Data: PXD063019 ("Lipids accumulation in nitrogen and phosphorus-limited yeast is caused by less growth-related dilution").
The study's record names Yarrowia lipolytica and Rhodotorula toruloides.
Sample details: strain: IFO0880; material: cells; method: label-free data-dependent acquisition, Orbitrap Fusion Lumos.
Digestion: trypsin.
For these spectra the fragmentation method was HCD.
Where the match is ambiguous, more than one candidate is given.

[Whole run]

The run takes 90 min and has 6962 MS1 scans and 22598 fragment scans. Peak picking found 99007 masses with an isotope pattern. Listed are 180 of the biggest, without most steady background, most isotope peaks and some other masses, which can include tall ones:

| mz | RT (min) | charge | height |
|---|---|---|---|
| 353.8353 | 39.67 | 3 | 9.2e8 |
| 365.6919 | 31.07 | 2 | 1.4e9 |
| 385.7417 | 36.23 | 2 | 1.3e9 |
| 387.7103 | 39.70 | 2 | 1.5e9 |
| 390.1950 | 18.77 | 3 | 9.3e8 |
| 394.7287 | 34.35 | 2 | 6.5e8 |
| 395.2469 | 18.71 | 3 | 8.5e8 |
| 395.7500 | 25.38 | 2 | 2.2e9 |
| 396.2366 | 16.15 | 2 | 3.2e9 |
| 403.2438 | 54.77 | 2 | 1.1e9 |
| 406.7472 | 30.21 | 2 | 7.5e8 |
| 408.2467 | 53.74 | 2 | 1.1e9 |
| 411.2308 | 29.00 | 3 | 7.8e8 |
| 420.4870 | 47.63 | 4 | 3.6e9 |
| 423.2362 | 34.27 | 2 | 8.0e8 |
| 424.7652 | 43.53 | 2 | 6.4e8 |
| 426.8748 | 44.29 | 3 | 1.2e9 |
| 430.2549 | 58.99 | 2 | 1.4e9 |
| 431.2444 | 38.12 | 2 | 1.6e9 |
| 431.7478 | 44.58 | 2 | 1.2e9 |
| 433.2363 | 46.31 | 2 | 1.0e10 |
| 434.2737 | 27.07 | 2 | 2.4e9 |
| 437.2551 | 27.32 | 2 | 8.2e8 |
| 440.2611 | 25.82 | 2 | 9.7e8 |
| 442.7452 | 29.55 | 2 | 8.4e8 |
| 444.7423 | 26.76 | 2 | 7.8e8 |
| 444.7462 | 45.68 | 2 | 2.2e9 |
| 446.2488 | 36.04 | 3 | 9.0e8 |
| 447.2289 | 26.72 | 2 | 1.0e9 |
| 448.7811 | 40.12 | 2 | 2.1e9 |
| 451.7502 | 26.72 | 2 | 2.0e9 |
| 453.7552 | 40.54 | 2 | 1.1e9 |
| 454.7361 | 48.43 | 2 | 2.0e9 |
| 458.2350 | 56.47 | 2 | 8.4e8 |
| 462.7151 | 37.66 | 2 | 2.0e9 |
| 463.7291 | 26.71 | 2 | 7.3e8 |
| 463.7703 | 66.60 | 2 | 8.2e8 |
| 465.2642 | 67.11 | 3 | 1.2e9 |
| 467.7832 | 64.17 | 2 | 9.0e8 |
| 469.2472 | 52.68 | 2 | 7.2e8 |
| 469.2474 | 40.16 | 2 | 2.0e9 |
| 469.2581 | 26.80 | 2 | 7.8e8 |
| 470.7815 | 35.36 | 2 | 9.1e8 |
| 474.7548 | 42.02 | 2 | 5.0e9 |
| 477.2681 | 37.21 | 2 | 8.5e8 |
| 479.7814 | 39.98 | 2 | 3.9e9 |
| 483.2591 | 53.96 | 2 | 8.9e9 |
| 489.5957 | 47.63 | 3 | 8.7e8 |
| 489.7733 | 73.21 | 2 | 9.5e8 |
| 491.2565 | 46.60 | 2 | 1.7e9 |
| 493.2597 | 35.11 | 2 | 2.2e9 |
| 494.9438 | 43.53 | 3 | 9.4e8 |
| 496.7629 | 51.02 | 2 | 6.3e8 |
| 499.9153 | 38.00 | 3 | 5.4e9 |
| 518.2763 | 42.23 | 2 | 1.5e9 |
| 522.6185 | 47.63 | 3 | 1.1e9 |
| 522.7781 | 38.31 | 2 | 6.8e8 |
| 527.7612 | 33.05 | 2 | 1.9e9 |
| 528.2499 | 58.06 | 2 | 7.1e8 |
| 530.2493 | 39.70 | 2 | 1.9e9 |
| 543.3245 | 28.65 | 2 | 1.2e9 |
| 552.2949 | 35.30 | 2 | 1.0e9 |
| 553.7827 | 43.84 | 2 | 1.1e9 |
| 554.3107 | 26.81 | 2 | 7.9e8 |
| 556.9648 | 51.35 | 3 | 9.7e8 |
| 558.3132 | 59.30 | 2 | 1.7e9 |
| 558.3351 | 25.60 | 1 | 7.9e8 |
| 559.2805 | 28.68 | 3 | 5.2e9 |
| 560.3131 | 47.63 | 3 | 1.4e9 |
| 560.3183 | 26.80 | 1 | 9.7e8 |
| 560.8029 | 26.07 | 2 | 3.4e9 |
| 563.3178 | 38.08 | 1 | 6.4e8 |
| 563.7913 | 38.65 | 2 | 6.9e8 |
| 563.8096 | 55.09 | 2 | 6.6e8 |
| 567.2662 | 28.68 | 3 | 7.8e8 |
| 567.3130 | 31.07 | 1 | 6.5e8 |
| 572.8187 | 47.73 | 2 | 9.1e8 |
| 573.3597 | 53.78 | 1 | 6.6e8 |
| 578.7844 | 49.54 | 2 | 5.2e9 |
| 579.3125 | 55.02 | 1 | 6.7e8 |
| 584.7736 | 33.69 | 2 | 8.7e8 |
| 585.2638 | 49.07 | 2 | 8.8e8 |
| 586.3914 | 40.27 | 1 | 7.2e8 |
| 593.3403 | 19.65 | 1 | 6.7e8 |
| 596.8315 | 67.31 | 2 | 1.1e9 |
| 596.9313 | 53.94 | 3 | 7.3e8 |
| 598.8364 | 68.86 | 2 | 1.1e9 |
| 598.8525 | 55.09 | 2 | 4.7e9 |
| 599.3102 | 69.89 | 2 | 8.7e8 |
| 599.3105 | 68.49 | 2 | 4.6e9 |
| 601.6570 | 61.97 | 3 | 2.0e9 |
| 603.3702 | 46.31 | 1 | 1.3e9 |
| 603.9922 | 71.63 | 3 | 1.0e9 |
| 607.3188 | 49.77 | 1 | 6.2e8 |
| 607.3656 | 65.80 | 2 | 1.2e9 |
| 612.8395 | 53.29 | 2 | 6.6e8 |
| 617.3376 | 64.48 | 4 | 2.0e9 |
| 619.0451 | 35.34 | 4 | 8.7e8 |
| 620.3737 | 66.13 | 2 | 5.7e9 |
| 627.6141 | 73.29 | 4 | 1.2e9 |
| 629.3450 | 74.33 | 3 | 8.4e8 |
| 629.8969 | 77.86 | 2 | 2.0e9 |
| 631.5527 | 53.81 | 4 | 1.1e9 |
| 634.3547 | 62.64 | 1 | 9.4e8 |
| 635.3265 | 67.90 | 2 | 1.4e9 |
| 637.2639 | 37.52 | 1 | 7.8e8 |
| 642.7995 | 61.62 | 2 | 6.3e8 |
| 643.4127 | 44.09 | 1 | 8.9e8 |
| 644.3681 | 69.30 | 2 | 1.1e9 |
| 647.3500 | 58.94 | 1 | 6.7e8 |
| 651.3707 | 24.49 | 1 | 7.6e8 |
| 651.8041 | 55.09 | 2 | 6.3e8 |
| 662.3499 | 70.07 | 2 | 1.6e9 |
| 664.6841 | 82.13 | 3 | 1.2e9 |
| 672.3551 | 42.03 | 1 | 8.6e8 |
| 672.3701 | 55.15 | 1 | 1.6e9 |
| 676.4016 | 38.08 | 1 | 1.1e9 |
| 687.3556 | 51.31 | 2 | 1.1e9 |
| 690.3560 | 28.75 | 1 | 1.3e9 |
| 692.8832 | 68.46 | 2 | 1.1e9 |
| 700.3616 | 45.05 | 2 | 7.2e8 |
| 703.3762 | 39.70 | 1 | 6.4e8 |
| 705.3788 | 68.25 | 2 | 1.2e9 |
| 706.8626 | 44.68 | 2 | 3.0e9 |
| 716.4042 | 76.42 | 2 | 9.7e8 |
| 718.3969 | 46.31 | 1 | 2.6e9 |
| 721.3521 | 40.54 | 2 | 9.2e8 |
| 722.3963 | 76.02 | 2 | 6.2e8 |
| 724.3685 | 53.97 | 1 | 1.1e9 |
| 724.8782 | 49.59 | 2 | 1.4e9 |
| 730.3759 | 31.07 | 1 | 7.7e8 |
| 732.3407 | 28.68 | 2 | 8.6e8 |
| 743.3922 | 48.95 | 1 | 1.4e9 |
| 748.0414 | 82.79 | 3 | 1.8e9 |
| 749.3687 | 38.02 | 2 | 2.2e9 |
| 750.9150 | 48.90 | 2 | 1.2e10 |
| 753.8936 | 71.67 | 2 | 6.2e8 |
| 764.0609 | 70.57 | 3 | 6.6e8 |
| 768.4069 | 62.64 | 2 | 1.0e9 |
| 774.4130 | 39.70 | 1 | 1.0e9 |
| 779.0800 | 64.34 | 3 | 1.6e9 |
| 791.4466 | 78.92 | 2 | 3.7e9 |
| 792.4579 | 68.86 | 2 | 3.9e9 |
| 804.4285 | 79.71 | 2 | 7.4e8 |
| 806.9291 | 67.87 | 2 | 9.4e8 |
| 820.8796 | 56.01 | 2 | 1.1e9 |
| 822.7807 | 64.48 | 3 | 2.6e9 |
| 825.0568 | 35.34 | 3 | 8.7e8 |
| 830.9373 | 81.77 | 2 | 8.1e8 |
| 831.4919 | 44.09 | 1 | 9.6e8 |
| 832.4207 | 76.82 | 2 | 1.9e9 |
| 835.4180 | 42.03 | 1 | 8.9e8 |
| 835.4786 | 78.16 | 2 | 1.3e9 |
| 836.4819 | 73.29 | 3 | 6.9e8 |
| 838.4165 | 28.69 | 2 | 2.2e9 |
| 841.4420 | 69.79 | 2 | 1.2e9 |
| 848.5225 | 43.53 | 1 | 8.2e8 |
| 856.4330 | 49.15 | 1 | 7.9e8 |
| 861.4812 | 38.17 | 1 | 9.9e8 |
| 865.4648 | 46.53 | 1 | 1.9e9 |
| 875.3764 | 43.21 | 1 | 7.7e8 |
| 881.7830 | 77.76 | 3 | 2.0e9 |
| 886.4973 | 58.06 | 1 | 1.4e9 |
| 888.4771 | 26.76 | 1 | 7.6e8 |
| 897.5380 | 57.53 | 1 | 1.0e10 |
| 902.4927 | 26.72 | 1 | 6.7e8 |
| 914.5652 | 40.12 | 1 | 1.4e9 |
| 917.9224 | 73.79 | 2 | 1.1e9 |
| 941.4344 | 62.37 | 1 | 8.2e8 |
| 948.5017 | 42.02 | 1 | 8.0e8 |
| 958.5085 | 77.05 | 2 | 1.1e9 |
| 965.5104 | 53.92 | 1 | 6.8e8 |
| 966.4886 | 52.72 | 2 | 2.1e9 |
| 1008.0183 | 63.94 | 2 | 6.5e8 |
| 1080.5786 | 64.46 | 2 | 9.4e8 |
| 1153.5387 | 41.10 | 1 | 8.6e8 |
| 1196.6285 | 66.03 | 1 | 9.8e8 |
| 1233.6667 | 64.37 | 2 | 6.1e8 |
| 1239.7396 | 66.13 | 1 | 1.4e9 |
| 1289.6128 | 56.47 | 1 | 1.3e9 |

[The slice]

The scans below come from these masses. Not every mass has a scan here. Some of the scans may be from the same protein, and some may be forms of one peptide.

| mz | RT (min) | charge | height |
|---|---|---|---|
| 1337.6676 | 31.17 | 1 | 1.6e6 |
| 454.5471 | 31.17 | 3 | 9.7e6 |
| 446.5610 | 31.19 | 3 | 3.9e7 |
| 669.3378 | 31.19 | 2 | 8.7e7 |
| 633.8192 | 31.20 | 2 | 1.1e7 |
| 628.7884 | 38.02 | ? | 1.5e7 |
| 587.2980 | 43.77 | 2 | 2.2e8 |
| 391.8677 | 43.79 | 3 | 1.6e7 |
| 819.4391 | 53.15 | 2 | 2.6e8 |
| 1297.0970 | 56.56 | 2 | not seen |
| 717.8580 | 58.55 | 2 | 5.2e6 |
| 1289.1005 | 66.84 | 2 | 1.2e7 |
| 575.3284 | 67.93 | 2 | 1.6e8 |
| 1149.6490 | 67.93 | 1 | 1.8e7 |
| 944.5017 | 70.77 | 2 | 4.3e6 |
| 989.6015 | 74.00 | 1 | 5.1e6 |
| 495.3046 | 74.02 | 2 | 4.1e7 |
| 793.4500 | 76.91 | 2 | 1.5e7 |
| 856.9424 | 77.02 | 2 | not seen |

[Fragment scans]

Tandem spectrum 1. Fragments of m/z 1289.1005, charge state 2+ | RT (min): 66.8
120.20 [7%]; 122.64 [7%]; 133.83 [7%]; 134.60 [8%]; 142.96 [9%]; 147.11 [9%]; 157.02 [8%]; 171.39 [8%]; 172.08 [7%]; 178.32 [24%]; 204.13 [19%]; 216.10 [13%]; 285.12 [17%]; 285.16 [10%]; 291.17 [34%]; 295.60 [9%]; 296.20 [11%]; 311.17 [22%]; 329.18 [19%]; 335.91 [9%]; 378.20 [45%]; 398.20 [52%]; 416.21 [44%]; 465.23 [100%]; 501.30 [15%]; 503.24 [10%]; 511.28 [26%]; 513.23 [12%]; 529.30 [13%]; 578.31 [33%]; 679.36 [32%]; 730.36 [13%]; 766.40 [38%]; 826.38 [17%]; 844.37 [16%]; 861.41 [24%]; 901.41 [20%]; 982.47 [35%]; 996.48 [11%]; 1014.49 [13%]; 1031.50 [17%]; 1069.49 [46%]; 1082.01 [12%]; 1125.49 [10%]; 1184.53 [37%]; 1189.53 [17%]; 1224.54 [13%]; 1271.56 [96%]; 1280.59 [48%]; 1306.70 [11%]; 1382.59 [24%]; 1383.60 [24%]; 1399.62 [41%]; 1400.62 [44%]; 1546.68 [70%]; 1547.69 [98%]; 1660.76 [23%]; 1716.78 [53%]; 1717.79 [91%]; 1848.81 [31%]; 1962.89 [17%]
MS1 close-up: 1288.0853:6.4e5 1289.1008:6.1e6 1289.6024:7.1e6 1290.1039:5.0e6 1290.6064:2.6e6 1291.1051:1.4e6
Candidates, best first:
1. LSQSISNMGLFQSDSSESTLSSSGK (99%)
Peaks accounted for: 147.11: y1, 204.13: y2, 291.17: y3, 378.20: y4, 465.23: y5, 578.31: y6, 679.36: y7, 766.40: y8, 982.47: y10, 1069.49: y11, 1184.53: y12, 1271.56: y13, 1399.62: y14, 1546.68: y15, 1716.78: y17, 329.18: b3, 416.21: b4, 529.30: b5, 861.41: b8, 1031.50: b10, 1382.59: y14-NH3, 311.17: b3-H2O, 398.20: b4-H2O, 511.28: b5-H2O, 844.37: b8-NH3, 901.41: b9-NH3, 1014.49: b10-NH3, 501.30: a5, 1280.59: p-NH3^2, 216.10: int SQ, 1383.60: y14-NH3 M+1, 1400.62: y14 M+1, 1547.69: y15 M+1, 1717.79: y17 M+1

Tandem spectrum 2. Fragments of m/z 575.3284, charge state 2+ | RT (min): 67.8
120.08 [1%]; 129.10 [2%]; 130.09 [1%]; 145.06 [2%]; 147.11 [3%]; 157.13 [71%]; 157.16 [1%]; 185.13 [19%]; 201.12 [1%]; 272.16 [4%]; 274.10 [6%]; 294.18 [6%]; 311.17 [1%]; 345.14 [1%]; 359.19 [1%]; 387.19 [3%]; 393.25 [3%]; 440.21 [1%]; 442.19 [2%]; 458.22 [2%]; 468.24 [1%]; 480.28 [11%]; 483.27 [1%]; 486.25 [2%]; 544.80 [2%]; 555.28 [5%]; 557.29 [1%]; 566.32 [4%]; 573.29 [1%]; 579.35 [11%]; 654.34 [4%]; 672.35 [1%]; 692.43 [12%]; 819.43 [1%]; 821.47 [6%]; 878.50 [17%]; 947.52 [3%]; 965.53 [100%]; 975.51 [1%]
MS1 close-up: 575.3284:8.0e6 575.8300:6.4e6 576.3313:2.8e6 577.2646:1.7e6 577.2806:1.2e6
Candidates, best first:
1. AISGEIVSVFK (99%)
Peaks accounted for: 147.11: y1, 294.18: y2, 393.25: y3, 480.28: y4, 579.35: y5, 692.43: y6, 821.47: y7, 878.50: y8, 965.53: y9, 483.27: y9^2, 185.13: b2, 272.16: b3, 458.22: b5, 129.10: y1-H2O, 130.09: y1-NH3, 947.52: y9-H2O, 311.17: b4-H2O, 440.21: b5-H2O, 157.13: a2, 566.32: p-H2O^2, 145.06: int SG, 201.12: int IS, 274.10: int SGE, 387.19: int ISGE, 120.08: Imm-F

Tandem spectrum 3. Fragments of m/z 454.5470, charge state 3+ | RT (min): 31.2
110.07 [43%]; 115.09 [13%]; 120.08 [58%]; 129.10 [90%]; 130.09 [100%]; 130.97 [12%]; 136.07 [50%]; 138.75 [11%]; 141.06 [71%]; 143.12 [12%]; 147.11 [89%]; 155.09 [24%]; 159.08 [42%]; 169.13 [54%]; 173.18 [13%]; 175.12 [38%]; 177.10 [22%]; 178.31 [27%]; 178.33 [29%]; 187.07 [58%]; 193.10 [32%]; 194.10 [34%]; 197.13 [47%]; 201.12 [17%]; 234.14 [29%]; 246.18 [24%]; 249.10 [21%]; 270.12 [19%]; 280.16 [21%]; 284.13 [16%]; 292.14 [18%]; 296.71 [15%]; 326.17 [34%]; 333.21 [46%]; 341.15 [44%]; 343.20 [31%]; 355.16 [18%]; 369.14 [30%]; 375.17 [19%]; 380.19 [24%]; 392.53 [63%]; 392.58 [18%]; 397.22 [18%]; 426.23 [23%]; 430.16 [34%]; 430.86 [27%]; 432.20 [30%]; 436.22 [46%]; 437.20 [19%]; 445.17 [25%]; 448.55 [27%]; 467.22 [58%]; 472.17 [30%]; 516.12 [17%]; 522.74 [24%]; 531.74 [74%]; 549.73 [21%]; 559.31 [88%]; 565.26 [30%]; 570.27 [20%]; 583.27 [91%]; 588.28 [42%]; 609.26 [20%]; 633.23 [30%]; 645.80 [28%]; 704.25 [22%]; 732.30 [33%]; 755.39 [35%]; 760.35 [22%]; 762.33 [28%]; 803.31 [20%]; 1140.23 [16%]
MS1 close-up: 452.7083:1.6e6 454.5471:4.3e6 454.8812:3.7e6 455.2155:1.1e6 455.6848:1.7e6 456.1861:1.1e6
Candidates, best first: no confident match

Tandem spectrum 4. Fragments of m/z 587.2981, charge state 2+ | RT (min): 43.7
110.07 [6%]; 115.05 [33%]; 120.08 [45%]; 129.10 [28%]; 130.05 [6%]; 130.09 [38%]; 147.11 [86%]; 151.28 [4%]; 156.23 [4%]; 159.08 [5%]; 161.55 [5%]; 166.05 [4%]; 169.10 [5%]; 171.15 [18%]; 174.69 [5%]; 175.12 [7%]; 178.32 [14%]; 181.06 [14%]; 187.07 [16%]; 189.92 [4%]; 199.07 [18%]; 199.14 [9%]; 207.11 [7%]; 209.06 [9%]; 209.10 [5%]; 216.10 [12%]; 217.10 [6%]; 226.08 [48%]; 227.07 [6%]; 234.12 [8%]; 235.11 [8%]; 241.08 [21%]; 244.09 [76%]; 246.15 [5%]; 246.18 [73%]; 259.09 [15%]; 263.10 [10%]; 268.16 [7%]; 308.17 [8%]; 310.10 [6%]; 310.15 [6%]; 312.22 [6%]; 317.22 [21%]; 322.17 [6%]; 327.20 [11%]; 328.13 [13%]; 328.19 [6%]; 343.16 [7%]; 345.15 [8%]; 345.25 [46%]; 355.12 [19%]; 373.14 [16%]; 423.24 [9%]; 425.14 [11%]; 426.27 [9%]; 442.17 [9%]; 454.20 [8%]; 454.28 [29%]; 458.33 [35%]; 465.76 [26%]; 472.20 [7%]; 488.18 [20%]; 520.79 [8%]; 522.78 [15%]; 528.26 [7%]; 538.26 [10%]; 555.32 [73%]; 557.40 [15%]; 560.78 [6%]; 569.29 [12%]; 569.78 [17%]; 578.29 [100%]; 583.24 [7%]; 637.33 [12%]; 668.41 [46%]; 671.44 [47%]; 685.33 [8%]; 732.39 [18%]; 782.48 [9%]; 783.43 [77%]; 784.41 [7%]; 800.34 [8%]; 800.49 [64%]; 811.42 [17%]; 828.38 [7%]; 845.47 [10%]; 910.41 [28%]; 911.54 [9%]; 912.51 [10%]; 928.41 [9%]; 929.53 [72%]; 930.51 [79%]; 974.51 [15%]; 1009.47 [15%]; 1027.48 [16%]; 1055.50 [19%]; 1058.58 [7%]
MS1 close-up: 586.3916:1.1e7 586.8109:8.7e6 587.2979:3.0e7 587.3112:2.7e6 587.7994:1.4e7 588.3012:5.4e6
Candidates, best first:
1. ENFDLTHAVK (99%)
Peaks accounted for: 147.11: y1, 246.18: y2, 317.22: y3, 454.28: y4, 555.32: y5, 668.41: y6, 783.43: y7, 930.51: y8, 465.76: y8^2, 522.78: y9^2, 244.09: b2, 928.41: b8, 1027.48: b9, 129.10: y1-H2O, 130.09: y1-NH3, 226.08: b2-H2O, 227.07: b2-NH3, 488.18: b4-H2O, 910.41: b8-H2O, 1009.47: b9-H2O, 216.10: a2, 578.29: p-H2O^2, 209.10: int HA, 235.11: int FD-CO, 263.10: int FD, 308.17: int HAV, 423.24: int LTHA, 110.07: Imm-H, 120.08: Imm-F
Probably co-isolated: GGEEENVLVVK (2+, m/z 586.81): 115.05: b2, 345.25: y3, 458.33: y4, 557.40: y5, 671.44: y6, 800.49: y7, 929.53: y8

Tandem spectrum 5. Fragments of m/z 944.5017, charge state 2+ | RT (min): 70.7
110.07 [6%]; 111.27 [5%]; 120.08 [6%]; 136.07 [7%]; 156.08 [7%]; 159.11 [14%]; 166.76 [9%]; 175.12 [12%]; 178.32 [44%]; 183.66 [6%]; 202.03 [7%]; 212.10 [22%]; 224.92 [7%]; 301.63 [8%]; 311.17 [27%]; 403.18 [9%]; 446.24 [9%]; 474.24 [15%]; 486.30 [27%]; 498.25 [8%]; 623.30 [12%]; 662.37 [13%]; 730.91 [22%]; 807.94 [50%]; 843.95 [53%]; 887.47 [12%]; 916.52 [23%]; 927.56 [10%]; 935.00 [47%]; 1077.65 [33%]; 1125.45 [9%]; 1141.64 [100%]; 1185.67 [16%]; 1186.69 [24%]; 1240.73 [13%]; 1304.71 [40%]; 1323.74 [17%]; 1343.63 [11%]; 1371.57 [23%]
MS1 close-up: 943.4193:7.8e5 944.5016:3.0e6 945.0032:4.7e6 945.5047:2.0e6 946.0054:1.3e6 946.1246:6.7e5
Candidates, best first:
1. SSVPNVYPQVM(+15.99)ALPITR (90%)
Peaks accounted for: 175.12: y1, 486.30: y4, 916.52: y8, 1141.64: y10, 1304.71: y11, 807.94: y14^2, 1077.65: y10-CH4SO, 311.17: int VPN, 474.24: int PNVY, 136.07: Imm-Y

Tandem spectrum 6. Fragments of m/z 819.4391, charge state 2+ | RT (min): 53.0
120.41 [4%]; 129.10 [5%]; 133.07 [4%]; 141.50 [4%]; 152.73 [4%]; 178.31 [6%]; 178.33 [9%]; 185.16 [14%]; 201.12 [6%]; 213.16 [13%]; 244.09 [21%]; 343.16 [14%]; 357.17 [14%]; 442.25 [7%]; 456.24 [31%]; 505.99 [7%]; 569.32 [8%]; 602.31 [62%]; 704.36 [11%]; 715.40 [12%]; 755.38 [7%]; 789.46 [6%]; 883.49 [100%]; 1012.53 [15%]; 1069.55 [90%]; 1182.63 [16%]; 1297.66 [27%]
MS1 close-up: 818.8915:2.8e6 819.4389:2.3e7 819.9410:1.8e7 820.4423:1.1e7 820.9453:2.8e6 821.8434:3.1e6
Candidates, best first:
1. IVQDIGEPALPESAAK (99%)
Peaks accounted for: 602.31: y6, 715.40: y7, 883.49: y9, 442.25: y9^2, 1012.53: y10, 1069.55: y11, 1182.63: y12, 1297.66: y13, 213.16: b2, 456.24: b4, 569.32: b5, 755.38: b7, 129.10: y1-H2O, 201.12: y2-NH3, 704.36: y14-H2O^2, 185.16: a2, 244.09: int QD, 343.16: int VQD, 357.17: int QDI

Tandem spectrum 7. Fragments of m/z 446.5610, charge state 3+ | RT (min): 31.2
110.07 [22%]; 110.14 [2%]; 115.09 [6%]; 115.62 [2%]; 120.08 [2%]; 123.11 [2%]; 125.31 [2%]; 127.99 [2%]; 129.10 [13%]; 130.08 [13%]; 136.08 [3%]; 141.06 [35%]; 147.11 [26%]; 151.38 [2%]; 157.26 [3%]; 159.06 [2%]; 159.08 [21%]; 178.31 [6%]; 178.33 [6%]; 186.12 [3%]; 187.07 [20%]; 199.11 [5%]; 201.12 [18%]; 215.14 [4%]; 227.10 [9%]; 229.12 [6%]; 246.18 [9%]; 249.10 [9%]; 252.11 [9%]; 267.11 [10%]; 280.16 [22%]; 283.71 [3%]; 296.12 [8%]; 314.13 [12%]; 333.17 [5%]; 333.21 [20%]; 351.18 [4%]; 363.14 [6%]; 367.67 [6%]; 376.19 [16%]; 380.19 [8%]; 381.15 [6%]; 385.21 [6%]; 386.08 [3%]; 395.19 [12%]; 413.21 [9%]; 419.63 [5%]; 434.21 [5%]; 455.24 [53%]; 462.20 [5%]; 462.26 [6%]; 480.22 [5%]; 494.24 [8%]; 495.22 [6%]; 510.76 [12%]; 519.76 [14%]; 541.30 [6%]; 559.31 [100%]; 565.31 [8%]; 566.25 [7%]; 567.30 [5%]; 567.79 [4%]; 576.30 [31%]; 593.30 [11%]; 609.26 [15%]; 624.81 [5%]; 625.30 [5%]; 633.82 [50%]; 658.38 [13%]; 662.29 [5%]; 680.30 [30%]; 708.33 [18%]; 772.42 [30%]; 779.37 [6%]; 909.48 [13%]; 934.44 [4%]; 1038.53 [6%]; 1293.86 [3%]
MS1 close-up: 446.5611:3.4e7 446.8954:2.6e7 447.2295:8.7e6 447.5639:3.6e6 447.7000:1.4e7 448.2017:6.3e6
Candidates, best first:
1. ADIEHNVPESVK (99%)
Peaks accounted for: 147.11: y1, 246.18: y2, 333.21: y3, 559.31: y5, 280.16: y5^2, 658.38: y6, 772.42: y7, 909.48: y8, 455.24: y8^2, 1038.53: y9, 519.76: y9^2, 576.30: y10^2, 633.82: y11^2, 187.07: b2, 566.25: b5, 680.30: b6, 779.37: b7, 129.10: y1-H2O, 130.08: y1-NH3, 541.30: y5-H2O, 510.76: y9-H2O^2, 567.30: y10-H2O^2, 567.79: y10-NH3^2, 624.81: y11-H2O^2, 625.30: y11-NH3^2, 662.29: b6-H2O, 494.24: b9-H2O^2, 159.08: a2, 199.11: int PE-CO, 201.12: int DI-CO, 227.10: int PE, 229.12: int DI, 249.10: int EH-H2O, 252.11: int HN, 267.11: int EH, 296.12: int PES-H2O, 314.13: int PES, 351.18: int HNV, 363.14: int EHN-H2O, 380.19: int IEH, 381.15: int EHN, 480.22: int EHNV, 495.22: int DIEH, 110.07: Imm-H

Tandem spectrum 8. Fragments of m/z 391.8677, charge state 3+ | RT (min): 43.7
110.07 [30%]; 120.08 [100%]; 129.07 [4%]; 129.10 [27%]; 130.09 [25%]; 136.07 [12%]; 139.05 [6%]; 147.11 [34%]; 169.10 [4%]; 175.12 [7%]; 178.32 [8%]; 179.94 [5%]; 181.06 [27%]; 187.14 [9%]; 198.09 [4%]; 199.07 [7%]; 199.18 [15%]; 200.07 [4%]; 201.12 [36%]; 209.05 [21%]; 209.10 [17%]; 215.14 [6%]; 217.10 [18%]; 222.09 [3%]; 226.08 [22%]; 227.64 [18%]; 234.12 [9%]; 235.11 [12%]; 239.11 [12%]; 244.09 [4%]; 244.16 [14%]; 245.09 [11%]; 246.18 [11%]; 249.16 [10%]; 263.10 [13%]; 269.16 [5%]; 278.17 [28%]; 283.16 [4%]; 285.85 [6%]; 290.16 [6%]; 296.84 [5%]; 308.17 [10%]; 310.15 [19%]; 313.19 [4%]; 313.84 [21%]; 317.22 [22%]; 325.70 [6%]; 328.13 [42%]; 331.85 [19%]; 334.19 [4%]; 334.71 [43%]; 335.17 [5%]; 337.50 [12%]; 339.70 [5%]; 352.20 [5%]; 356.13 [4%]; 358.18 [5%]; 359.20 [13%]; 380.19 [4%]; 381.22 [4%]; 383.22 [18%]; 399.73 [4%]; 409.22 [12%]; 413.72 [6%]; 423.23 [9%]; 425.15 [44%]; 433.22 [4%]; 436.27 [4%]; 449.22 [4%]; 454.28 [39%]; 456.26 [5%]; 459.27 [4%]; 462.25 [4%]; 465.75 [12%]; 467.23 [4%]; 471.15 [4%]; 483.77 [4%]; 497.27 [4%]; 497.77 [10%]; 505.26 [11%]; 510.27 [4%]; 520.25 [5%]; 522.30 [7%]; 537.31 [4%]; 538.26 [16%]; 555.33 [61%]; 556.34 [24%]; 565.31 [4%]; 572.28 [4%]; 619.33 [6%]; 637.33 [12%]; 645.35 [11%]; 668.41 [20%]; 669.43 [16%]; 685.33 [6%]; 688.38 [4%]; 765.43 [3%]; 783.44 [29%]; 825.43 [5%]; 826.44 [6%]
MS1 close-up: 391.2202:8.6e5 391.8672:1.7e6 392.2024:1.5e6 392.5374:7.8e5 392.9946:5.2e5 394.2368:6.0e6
Same neutral mass as scan 4, at another charge and at about the same time. The peaks in common include that scan's y1, y2, y3, y4, y5, y6, y7 and y8^2.
Candidates, best first:
1. ENFDLTHAVK (99%)
Peaks accounted for: 147.11: y1, 246.18: y2, 317.22: y3, 454.28: y4, 227.64: y4^2, 555.33: y5, 278.17: y5^2, 668.41: y6, 334.71: y6^2, 783.44: y7, 465.75: y8^2, 244.09: b2, 129.10: y1-H2O, 130.09: y1-NH3, 436.27: y4-H2O, 537.31: y5-H2O, 269.16: y5-H2O^2, 325.70: y6-H2O^2, 383.22: y7-H2O^2, 226.08: b2-H2O, 187.14: int LT-CO, 209.10: int HA, 215.14: int LT, 235.11: int FD-CO, 239.11: int TH, 263.10: int FD, 308.17: int HAV, 310.15: int THA, 334.19: int LTH-H2O, 352.20: int LTH, 409.22: int THAV, 423.23: int LTHA, 467.23: int DLTH, 110.07: Imm-H, 120.08: Imm-F

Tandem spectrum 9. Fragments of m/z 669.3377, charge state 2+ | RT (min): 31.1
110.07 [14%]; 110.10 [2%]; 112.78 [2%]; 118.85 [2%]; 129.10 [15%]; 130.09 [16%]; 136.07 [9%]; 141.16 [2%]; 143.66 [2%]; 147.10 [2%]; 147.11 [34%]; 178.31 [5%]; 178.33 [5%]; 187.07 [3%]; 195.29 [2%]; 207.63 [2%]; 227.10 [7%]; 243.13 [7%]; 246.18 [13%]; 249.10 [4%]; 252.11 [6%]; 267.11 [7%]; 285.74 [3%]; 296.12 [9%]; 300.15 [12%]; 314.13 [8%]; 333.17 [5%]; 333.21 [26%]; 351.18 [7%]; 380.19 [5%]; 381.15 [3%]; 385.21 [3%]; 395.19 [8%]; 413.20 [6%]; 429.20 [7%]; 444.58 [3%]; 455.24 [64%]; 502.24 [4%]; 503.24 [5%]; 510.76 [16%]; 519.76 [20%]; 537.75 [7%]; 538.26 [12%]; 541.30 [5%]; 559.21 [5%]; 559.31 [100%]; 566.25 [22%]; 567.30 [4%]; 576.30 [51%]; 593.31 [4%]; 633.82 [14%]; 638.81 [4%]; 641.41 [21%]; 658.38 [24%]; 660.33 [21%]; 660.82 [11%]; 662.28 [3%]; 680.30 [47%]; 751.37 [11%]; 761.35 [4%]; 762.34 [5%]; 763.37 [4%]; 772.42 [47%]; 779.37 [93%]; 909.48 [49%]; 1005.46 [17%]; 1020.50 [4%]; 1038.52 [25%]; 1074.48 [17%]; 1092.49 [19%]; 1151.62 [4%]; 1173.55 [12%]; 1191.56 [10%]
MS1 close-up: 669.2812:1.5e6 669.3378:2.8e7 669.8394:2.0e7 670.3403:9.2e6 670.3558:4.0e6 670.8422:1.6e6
The same neutral mass as scan 7, in a different charge state and at about the same time. Shared peaks include that scan's y6, y7, y8, y8^2, y9, y9^2, y10^2 and y11^2.
Candidates, best first:
1. ADIEHNVPESVK (99%)
Peaks accounted for: 147.11: y1, 246.18: y2, 333.21: y3, 559.31: y5, 658.38: y6, 772.42: y7, 909.48: y8, 455.24: y8^2, 1038.52: y9, 519.76: y9^2, 576.30: y10^2, 633.82: y11^2, 187.07: b2, 300.15: b3, 429.20: b4, 566.25: b5, 680.30: b6, 779.37: b7, 1005.46: b9, 503.24: b9^2, 1092.49: b10, 1191.56: b11, 129.10: y1-H2O, 130.09: y1-NH3, 541.30: y5-H2O, 1020.50: y9-H2O, 510.76: y9-H2O^2, 567.30: y10-H2O^2, 662.28: b6-H2O, 762.34: b7-NH3, 1074.48: b10-H2O, 537.75: b10-H2O^2, 1173.55: b11-H2O, 538.26: a5, 751.37: a7, 660.33: p-H2O^2, 660.82: p-NH3^2, 227.10: int PE, 243.13: int IE, 249.10: int EH-H2O, 252.11: int HN, 267.11: int EH, 296.12: int PES-H2O, 314.13: int PES, 351.18: int HNV, 380.19: int IEH, 381.15: int EHN, 413.20: int VPES, 110.07: Imm-H

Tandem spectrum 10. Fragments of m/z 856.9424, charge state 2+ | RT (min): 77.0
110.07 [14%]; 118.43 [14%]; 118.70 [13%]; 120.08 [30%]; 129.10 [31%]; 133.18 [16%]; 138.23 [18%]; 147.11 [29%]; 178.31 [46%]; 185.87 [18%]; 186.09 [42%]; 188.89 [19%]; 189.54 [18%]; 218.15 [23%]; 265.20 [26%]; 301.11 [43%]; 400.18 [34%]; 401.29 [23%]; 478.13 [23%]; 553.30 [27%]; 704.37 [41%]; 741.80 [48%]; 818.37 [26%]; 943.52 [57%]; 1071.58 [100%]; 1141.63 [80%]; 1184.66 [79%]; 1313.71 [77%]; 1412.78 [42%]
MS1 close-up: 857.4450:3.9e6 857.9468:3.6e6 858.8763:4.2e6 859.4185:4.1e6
Candidates, best first:
1. NADVELQDDAVAALIR (90%)
Peaks accounted for: 401.29: y3, 943.52: y9, 1071.58: y10, 1184.66: y11, 1313.71: y12, 1412.78: y13, 186.09: b2, 301.11: b3, 400.18: b4

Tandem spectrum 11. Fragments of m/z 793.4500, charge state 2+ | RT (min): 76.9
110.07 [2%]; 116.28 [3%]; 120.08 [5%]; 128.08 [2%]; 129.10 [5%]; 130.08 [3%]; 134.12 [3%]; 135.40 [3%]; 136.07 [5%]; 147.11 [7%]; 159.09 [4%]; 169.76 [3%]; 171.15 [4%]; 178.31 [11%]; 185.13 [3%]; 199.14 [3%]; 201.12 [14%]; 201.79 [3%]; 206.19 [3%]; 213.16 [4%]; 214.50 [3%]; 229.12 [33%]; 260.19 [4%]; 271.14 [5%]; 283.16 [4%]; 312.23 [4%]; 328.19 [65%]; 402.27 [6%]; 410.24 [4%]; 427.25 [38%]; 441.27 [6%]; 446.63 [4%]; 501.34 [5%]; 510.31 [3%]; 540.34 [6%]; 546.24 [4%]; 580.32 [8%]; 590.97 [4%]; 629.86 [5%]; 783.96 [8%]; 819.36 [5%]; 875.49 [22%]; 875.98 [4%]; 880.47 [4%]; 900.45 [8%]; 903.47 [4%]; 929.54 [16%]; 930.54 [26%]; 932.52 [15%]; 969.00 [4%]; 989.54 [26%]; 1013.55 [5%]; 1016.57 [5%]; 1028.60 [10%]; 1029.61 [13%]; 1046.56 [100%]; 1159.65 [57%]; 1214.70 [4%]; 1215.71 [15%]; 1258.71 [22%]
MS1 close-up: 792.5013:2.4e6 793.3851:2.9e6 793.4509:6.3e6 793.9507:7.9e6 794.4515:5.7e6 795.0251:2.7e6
Candidates, best first: no peptide assigned

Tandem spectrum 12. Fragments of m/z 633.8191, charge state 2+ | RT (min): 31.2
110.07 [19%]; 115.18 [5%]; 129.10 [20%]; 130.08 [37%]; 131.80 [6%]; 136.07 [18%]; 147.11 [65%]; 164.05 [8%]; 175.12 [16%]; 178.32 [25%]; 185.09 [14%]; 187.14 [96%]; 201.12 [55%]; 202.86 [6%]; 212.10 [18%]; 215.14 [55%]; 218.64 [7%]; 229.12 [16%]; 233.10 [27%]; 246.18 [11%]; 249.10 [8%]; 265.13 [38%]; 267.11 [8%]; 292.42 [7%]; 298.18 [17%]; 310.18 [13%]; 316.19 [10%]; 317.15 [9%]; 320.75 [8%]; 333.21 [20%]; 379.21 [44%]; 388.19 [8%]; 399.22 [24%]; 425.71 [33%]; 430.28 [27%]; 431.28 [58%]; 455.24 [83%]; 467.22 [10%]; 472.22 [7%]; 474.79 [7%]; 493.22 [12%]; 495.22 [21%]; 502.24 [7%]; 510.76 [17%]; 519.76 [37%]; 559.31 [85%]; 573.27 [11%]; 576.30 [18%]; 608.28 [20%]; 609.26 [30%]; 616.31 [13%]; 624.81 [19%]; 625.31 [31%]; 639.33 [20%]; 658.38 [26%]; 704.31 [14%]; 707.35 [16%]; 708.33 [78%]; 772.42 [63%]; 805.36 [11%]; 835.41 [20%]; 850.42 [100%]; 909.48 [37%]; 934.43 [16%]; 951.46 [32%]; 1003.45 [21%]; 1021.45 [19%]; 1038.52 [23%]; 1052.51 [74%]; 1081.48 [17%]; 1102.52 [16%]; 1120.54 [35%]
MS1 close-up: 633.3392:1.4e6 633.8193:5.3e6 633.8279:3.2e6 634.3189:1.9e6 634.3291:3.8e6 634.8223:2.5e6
Against scan 9, this peptide measures about 71.04 Da lighter. The two peak together, so the shorter may have broken off the longer in the ion source. Recurring here: scan 9's y5, y6, y7, y8, y8^2, y9, y9^2 and y10^2. Shifted by that mass: that scan's b3 to 229.12 (b2 here), b5 to 495.22 (b4 here), b6 to 609.26 (b5 here), b7 to 708.33 (b6 here), b9 to 934.43 (b8 here).
Candidates, best first:
1. DIEHNVPESVK (99%)
Peaks accounted for: 147.11: y1, 246.18: y2, 333.21: y3, 559.31: y5, 658.38: y6, 772.42: y7, 909.48: y8, 455.24: y8^2, 1038.52: y9, 519.76: y9^2, 576.30: y10^2, 229.12: b2, 495.22: b4, 609.26: b5, 708.33: b6, 934.43: b8, 1021.45: b9, 129.10: y1-H2O, 130.08: y1-NH3, 316.19: y3-NH3, 510.76: y9-H2O^2, 1003.45: b9-H2O, 1102.52: b10-H2O, 201.12: a2, 467.22: a4, 624.81: p-H2O^2, 625.31: p-NH3^2, 249.10: int EH-H2O, 267.11: int EH, 110.07: Imm-H

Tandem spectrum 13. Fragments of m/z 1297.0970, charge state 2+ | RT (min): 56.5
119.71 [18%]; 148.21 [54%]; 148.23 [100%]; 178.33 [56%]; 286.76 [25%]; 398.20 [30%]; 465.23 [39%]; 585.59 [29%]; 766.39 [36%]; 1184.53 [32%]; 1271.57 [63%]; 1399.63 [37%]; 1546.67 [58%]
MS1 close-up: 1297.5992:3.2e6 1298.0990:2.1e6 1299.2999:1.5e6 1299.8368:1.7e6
Compared with scan 1, this peptide measures about 15.99 Da heavier. The peaks in common include scan 1's y5, y8, y12, y13, y14 and y15.
Candidates, best first:
1. LSQSISNM(+15.99)GLFQSDSSESTLSSSGK (90%)
Peaks accounted for: 465.23: y5, 766.39: y8, 1184.53: y12, 1271.57: y13, 1399.63: y14, 1546.67: y15, 398.20: b4-H2O

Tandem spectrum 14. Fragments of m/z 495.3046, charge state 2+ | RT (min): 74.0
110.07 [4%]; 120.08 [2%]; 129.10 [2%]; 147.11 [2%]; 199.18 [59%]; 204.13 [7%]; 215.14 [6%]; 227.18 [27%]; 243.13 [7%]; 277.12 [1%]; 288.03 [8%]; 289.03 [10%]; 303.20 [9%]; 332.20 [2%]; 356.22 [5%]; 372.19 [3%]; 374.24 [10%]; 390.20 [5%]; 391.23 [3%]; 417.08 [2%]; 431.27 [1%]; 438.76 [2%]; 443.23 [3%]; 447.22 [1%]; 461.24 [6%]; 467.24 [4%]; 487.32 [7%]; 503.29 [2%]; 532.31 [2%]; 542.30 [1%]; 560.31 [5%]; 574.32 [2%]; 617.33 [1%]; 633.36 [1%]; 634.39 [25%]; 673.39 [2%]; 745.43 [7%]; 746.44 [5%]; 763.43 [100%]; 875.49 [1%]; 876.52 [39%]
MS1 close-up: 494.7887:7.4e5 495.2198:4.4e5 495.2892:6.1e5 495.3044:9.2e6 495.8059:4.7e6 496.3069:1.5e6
Candidates, best first:
1. ILEFLAVGK (99%)
Peaks accounted for: 147.11: y1, 204.13: y2, 303.20: y3, 374.24: y4, 487.32: y5, 634.39: y6, 763.43: y7, 876.52: y8, 438.76: y8^2, 227.18: b2, 356.22: b3, 503.29: b4, 129.10: y1-H2O, 745.43: y7-H2O, 199.18: a2, 215.14: int LE-CO, 243.13: int LE, 277.12: int EF, 332.20: int FLA, 372.19: int LEF-H2O, 390.20: int LEF, 431.27: int FLAV, 461.24: int EFLA, 120.08: Imm-F

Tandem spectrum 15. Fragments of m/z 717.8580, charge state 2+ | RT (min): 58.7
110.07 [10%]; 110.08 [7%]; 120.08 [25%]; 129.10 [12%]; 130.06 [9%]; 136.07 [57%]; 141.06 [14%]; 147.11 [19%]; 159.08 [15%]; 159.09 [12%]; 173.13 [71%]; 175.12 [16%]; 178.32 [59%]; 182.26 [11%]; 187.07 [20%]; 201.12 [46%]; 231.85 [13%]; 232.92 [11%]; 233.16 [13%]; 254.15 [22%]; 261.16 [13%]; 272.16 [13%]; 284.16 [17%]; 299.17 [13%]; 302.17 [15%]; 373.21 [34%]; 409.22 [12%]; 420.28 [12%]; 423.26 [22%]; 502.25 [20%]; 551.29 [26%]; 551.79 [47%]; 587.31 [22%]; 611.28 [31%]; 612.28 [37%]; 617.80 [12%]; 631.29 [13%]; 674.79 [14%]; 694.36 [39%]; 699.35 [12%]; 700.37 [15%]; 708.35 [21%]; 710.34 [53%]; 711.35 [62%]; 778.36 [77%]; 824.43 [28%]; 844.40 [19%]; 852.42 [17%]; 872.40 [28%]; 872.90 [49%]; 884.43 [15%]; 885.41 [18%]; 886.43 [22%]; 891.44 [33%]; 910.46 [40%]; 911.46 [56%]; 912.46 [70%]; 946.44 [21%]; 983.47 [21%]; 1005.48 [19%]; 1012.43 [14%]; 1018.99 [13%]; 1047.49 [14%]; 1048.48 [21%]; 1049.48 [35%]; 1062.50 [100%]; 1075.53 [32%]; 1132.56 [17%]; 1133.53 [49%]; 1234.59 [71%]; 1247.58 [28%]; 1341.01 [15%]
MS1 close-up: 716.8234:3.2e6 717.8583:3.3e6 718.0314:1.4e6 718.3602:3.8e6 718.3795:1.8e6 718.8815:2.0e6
Candidates, best first:
1. SLTAGNIFEEPEK (99%)
Peaks accounted for: 147.11: y1, 502.25: y4, 631.29: y5, 778.36: y6, 891.44: y7, 1005.48: y8, 1133.53: y10, 1234.59: y11, 617.80: y11^2, 201.12: b2, 302.17: b3, 373.21: b4, 1062.50: b10, 129.10: y1-H2O, 284.16: b3-H2O, 173.13: a2, 120.08: Imm-F

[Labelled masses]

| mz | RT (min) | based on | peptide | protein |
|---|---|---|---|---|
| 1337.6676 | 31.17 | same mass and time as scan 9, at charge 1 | ADIEHNVPESVK | Lon protease homolog, mitochondrial (A0A0K3C6Q9) |
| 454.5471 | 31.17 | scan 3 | unassigned | - |
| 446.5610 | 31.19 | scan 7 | ADIEHNVPESVK | Lon protease homolog, mitochondrial (A0A0K3C6Q9) |
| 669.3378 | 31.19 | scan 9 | ADIEHNVPESVK | Lon protease homolog, mitochondrial (A0A0K3C6Q9) |
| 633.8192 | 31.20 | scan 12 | DIEHNVPESVK | Lon protease homolog, mitochondrial (A0A0K3C6Q9) |
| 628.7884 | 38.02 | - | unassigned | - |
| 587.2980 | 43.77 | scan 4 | ENFDLTHAVK | Lon protease homolog, mitochondrial (A0A0K3C6Q9) |
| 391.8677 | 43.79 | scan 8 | ENFDLTHAVK | Lon protease homolog, mitochondrial (A0A0K3C6Q9) |
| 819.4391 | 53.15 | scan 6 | IVQDIGEPALPESAAK | Lon protease homolog, mitochondrial (A0A0K3C6Q9) |
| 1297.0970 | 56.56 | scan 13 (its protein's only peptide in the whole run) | LSQSISNM(+15.99)GLFQSDSSESTLSSSGK | BY PROTMAP: gi|647396404|emb|CDR38565.1| RHTO0S03e10880g1_1 [Rhodosporidium toruloides] (A0A0K3CQW5) (rests on one peptide) |
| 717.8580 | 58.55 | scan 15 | SLTAGNIFEEPEK | Lon protease homolog, mitochondrial (A0A0K3C6Q9) |
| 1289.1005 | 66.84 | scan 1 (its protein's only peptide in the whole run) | LSQSISNMGLFQSDSSESTLSSSGK | BY PROTMAP: gi|647396404|emb|CDR38565.1| RHTO0S03e10880g1_1 [Rhodosporidium toruloides] (A0A0K3CQW5) (rests on one peptide) |
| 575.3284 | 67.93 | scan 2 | AISGEIVSVFK | Lon protease homolog, mitochondrial (A0A0K3C6Q9) |
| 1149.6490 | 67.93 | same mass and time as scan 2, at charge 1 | AISGEIVSVFK | Lon protease homolog, mitochondrial (A0A0K3C6Q9) |
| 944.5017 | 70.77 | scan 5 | SSVPNVYPQVM(+15.99)ALPITR | Lon protease homolog, mitochondrial (A0A0K3C6Q9) |
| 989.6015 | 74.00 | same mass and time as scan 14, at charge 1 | ILEFLAVGK | Lon protease homolog, mitochondrial (A0A0K3C6Q9) |
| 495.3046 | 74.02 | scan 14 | ILEFLAVGK | Lon protease homolog, mitochondrial (A0A0K3C6Q9) |
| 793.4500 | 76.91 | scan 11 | unassigned | - |
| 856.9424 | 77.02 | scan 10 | NADVELQDDAVAALIR | Lon protease homolog, mitochondrial (A0A0K3C6Q9) |

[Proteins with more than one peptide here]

- Scans 2, 4, 5, 6, 7, 8, 9, 10, 12, 14 and 15: 9 peptides of Lon protease homolog, mitochondrial (FGENESH: predicted gene_1.188, A0A0K3C6Q9). These scans cover residues 175-191, 456-466, 485-497, 643-652, 668-676, 853-868, 894-909 and 1170-1181 of its 1226 residues.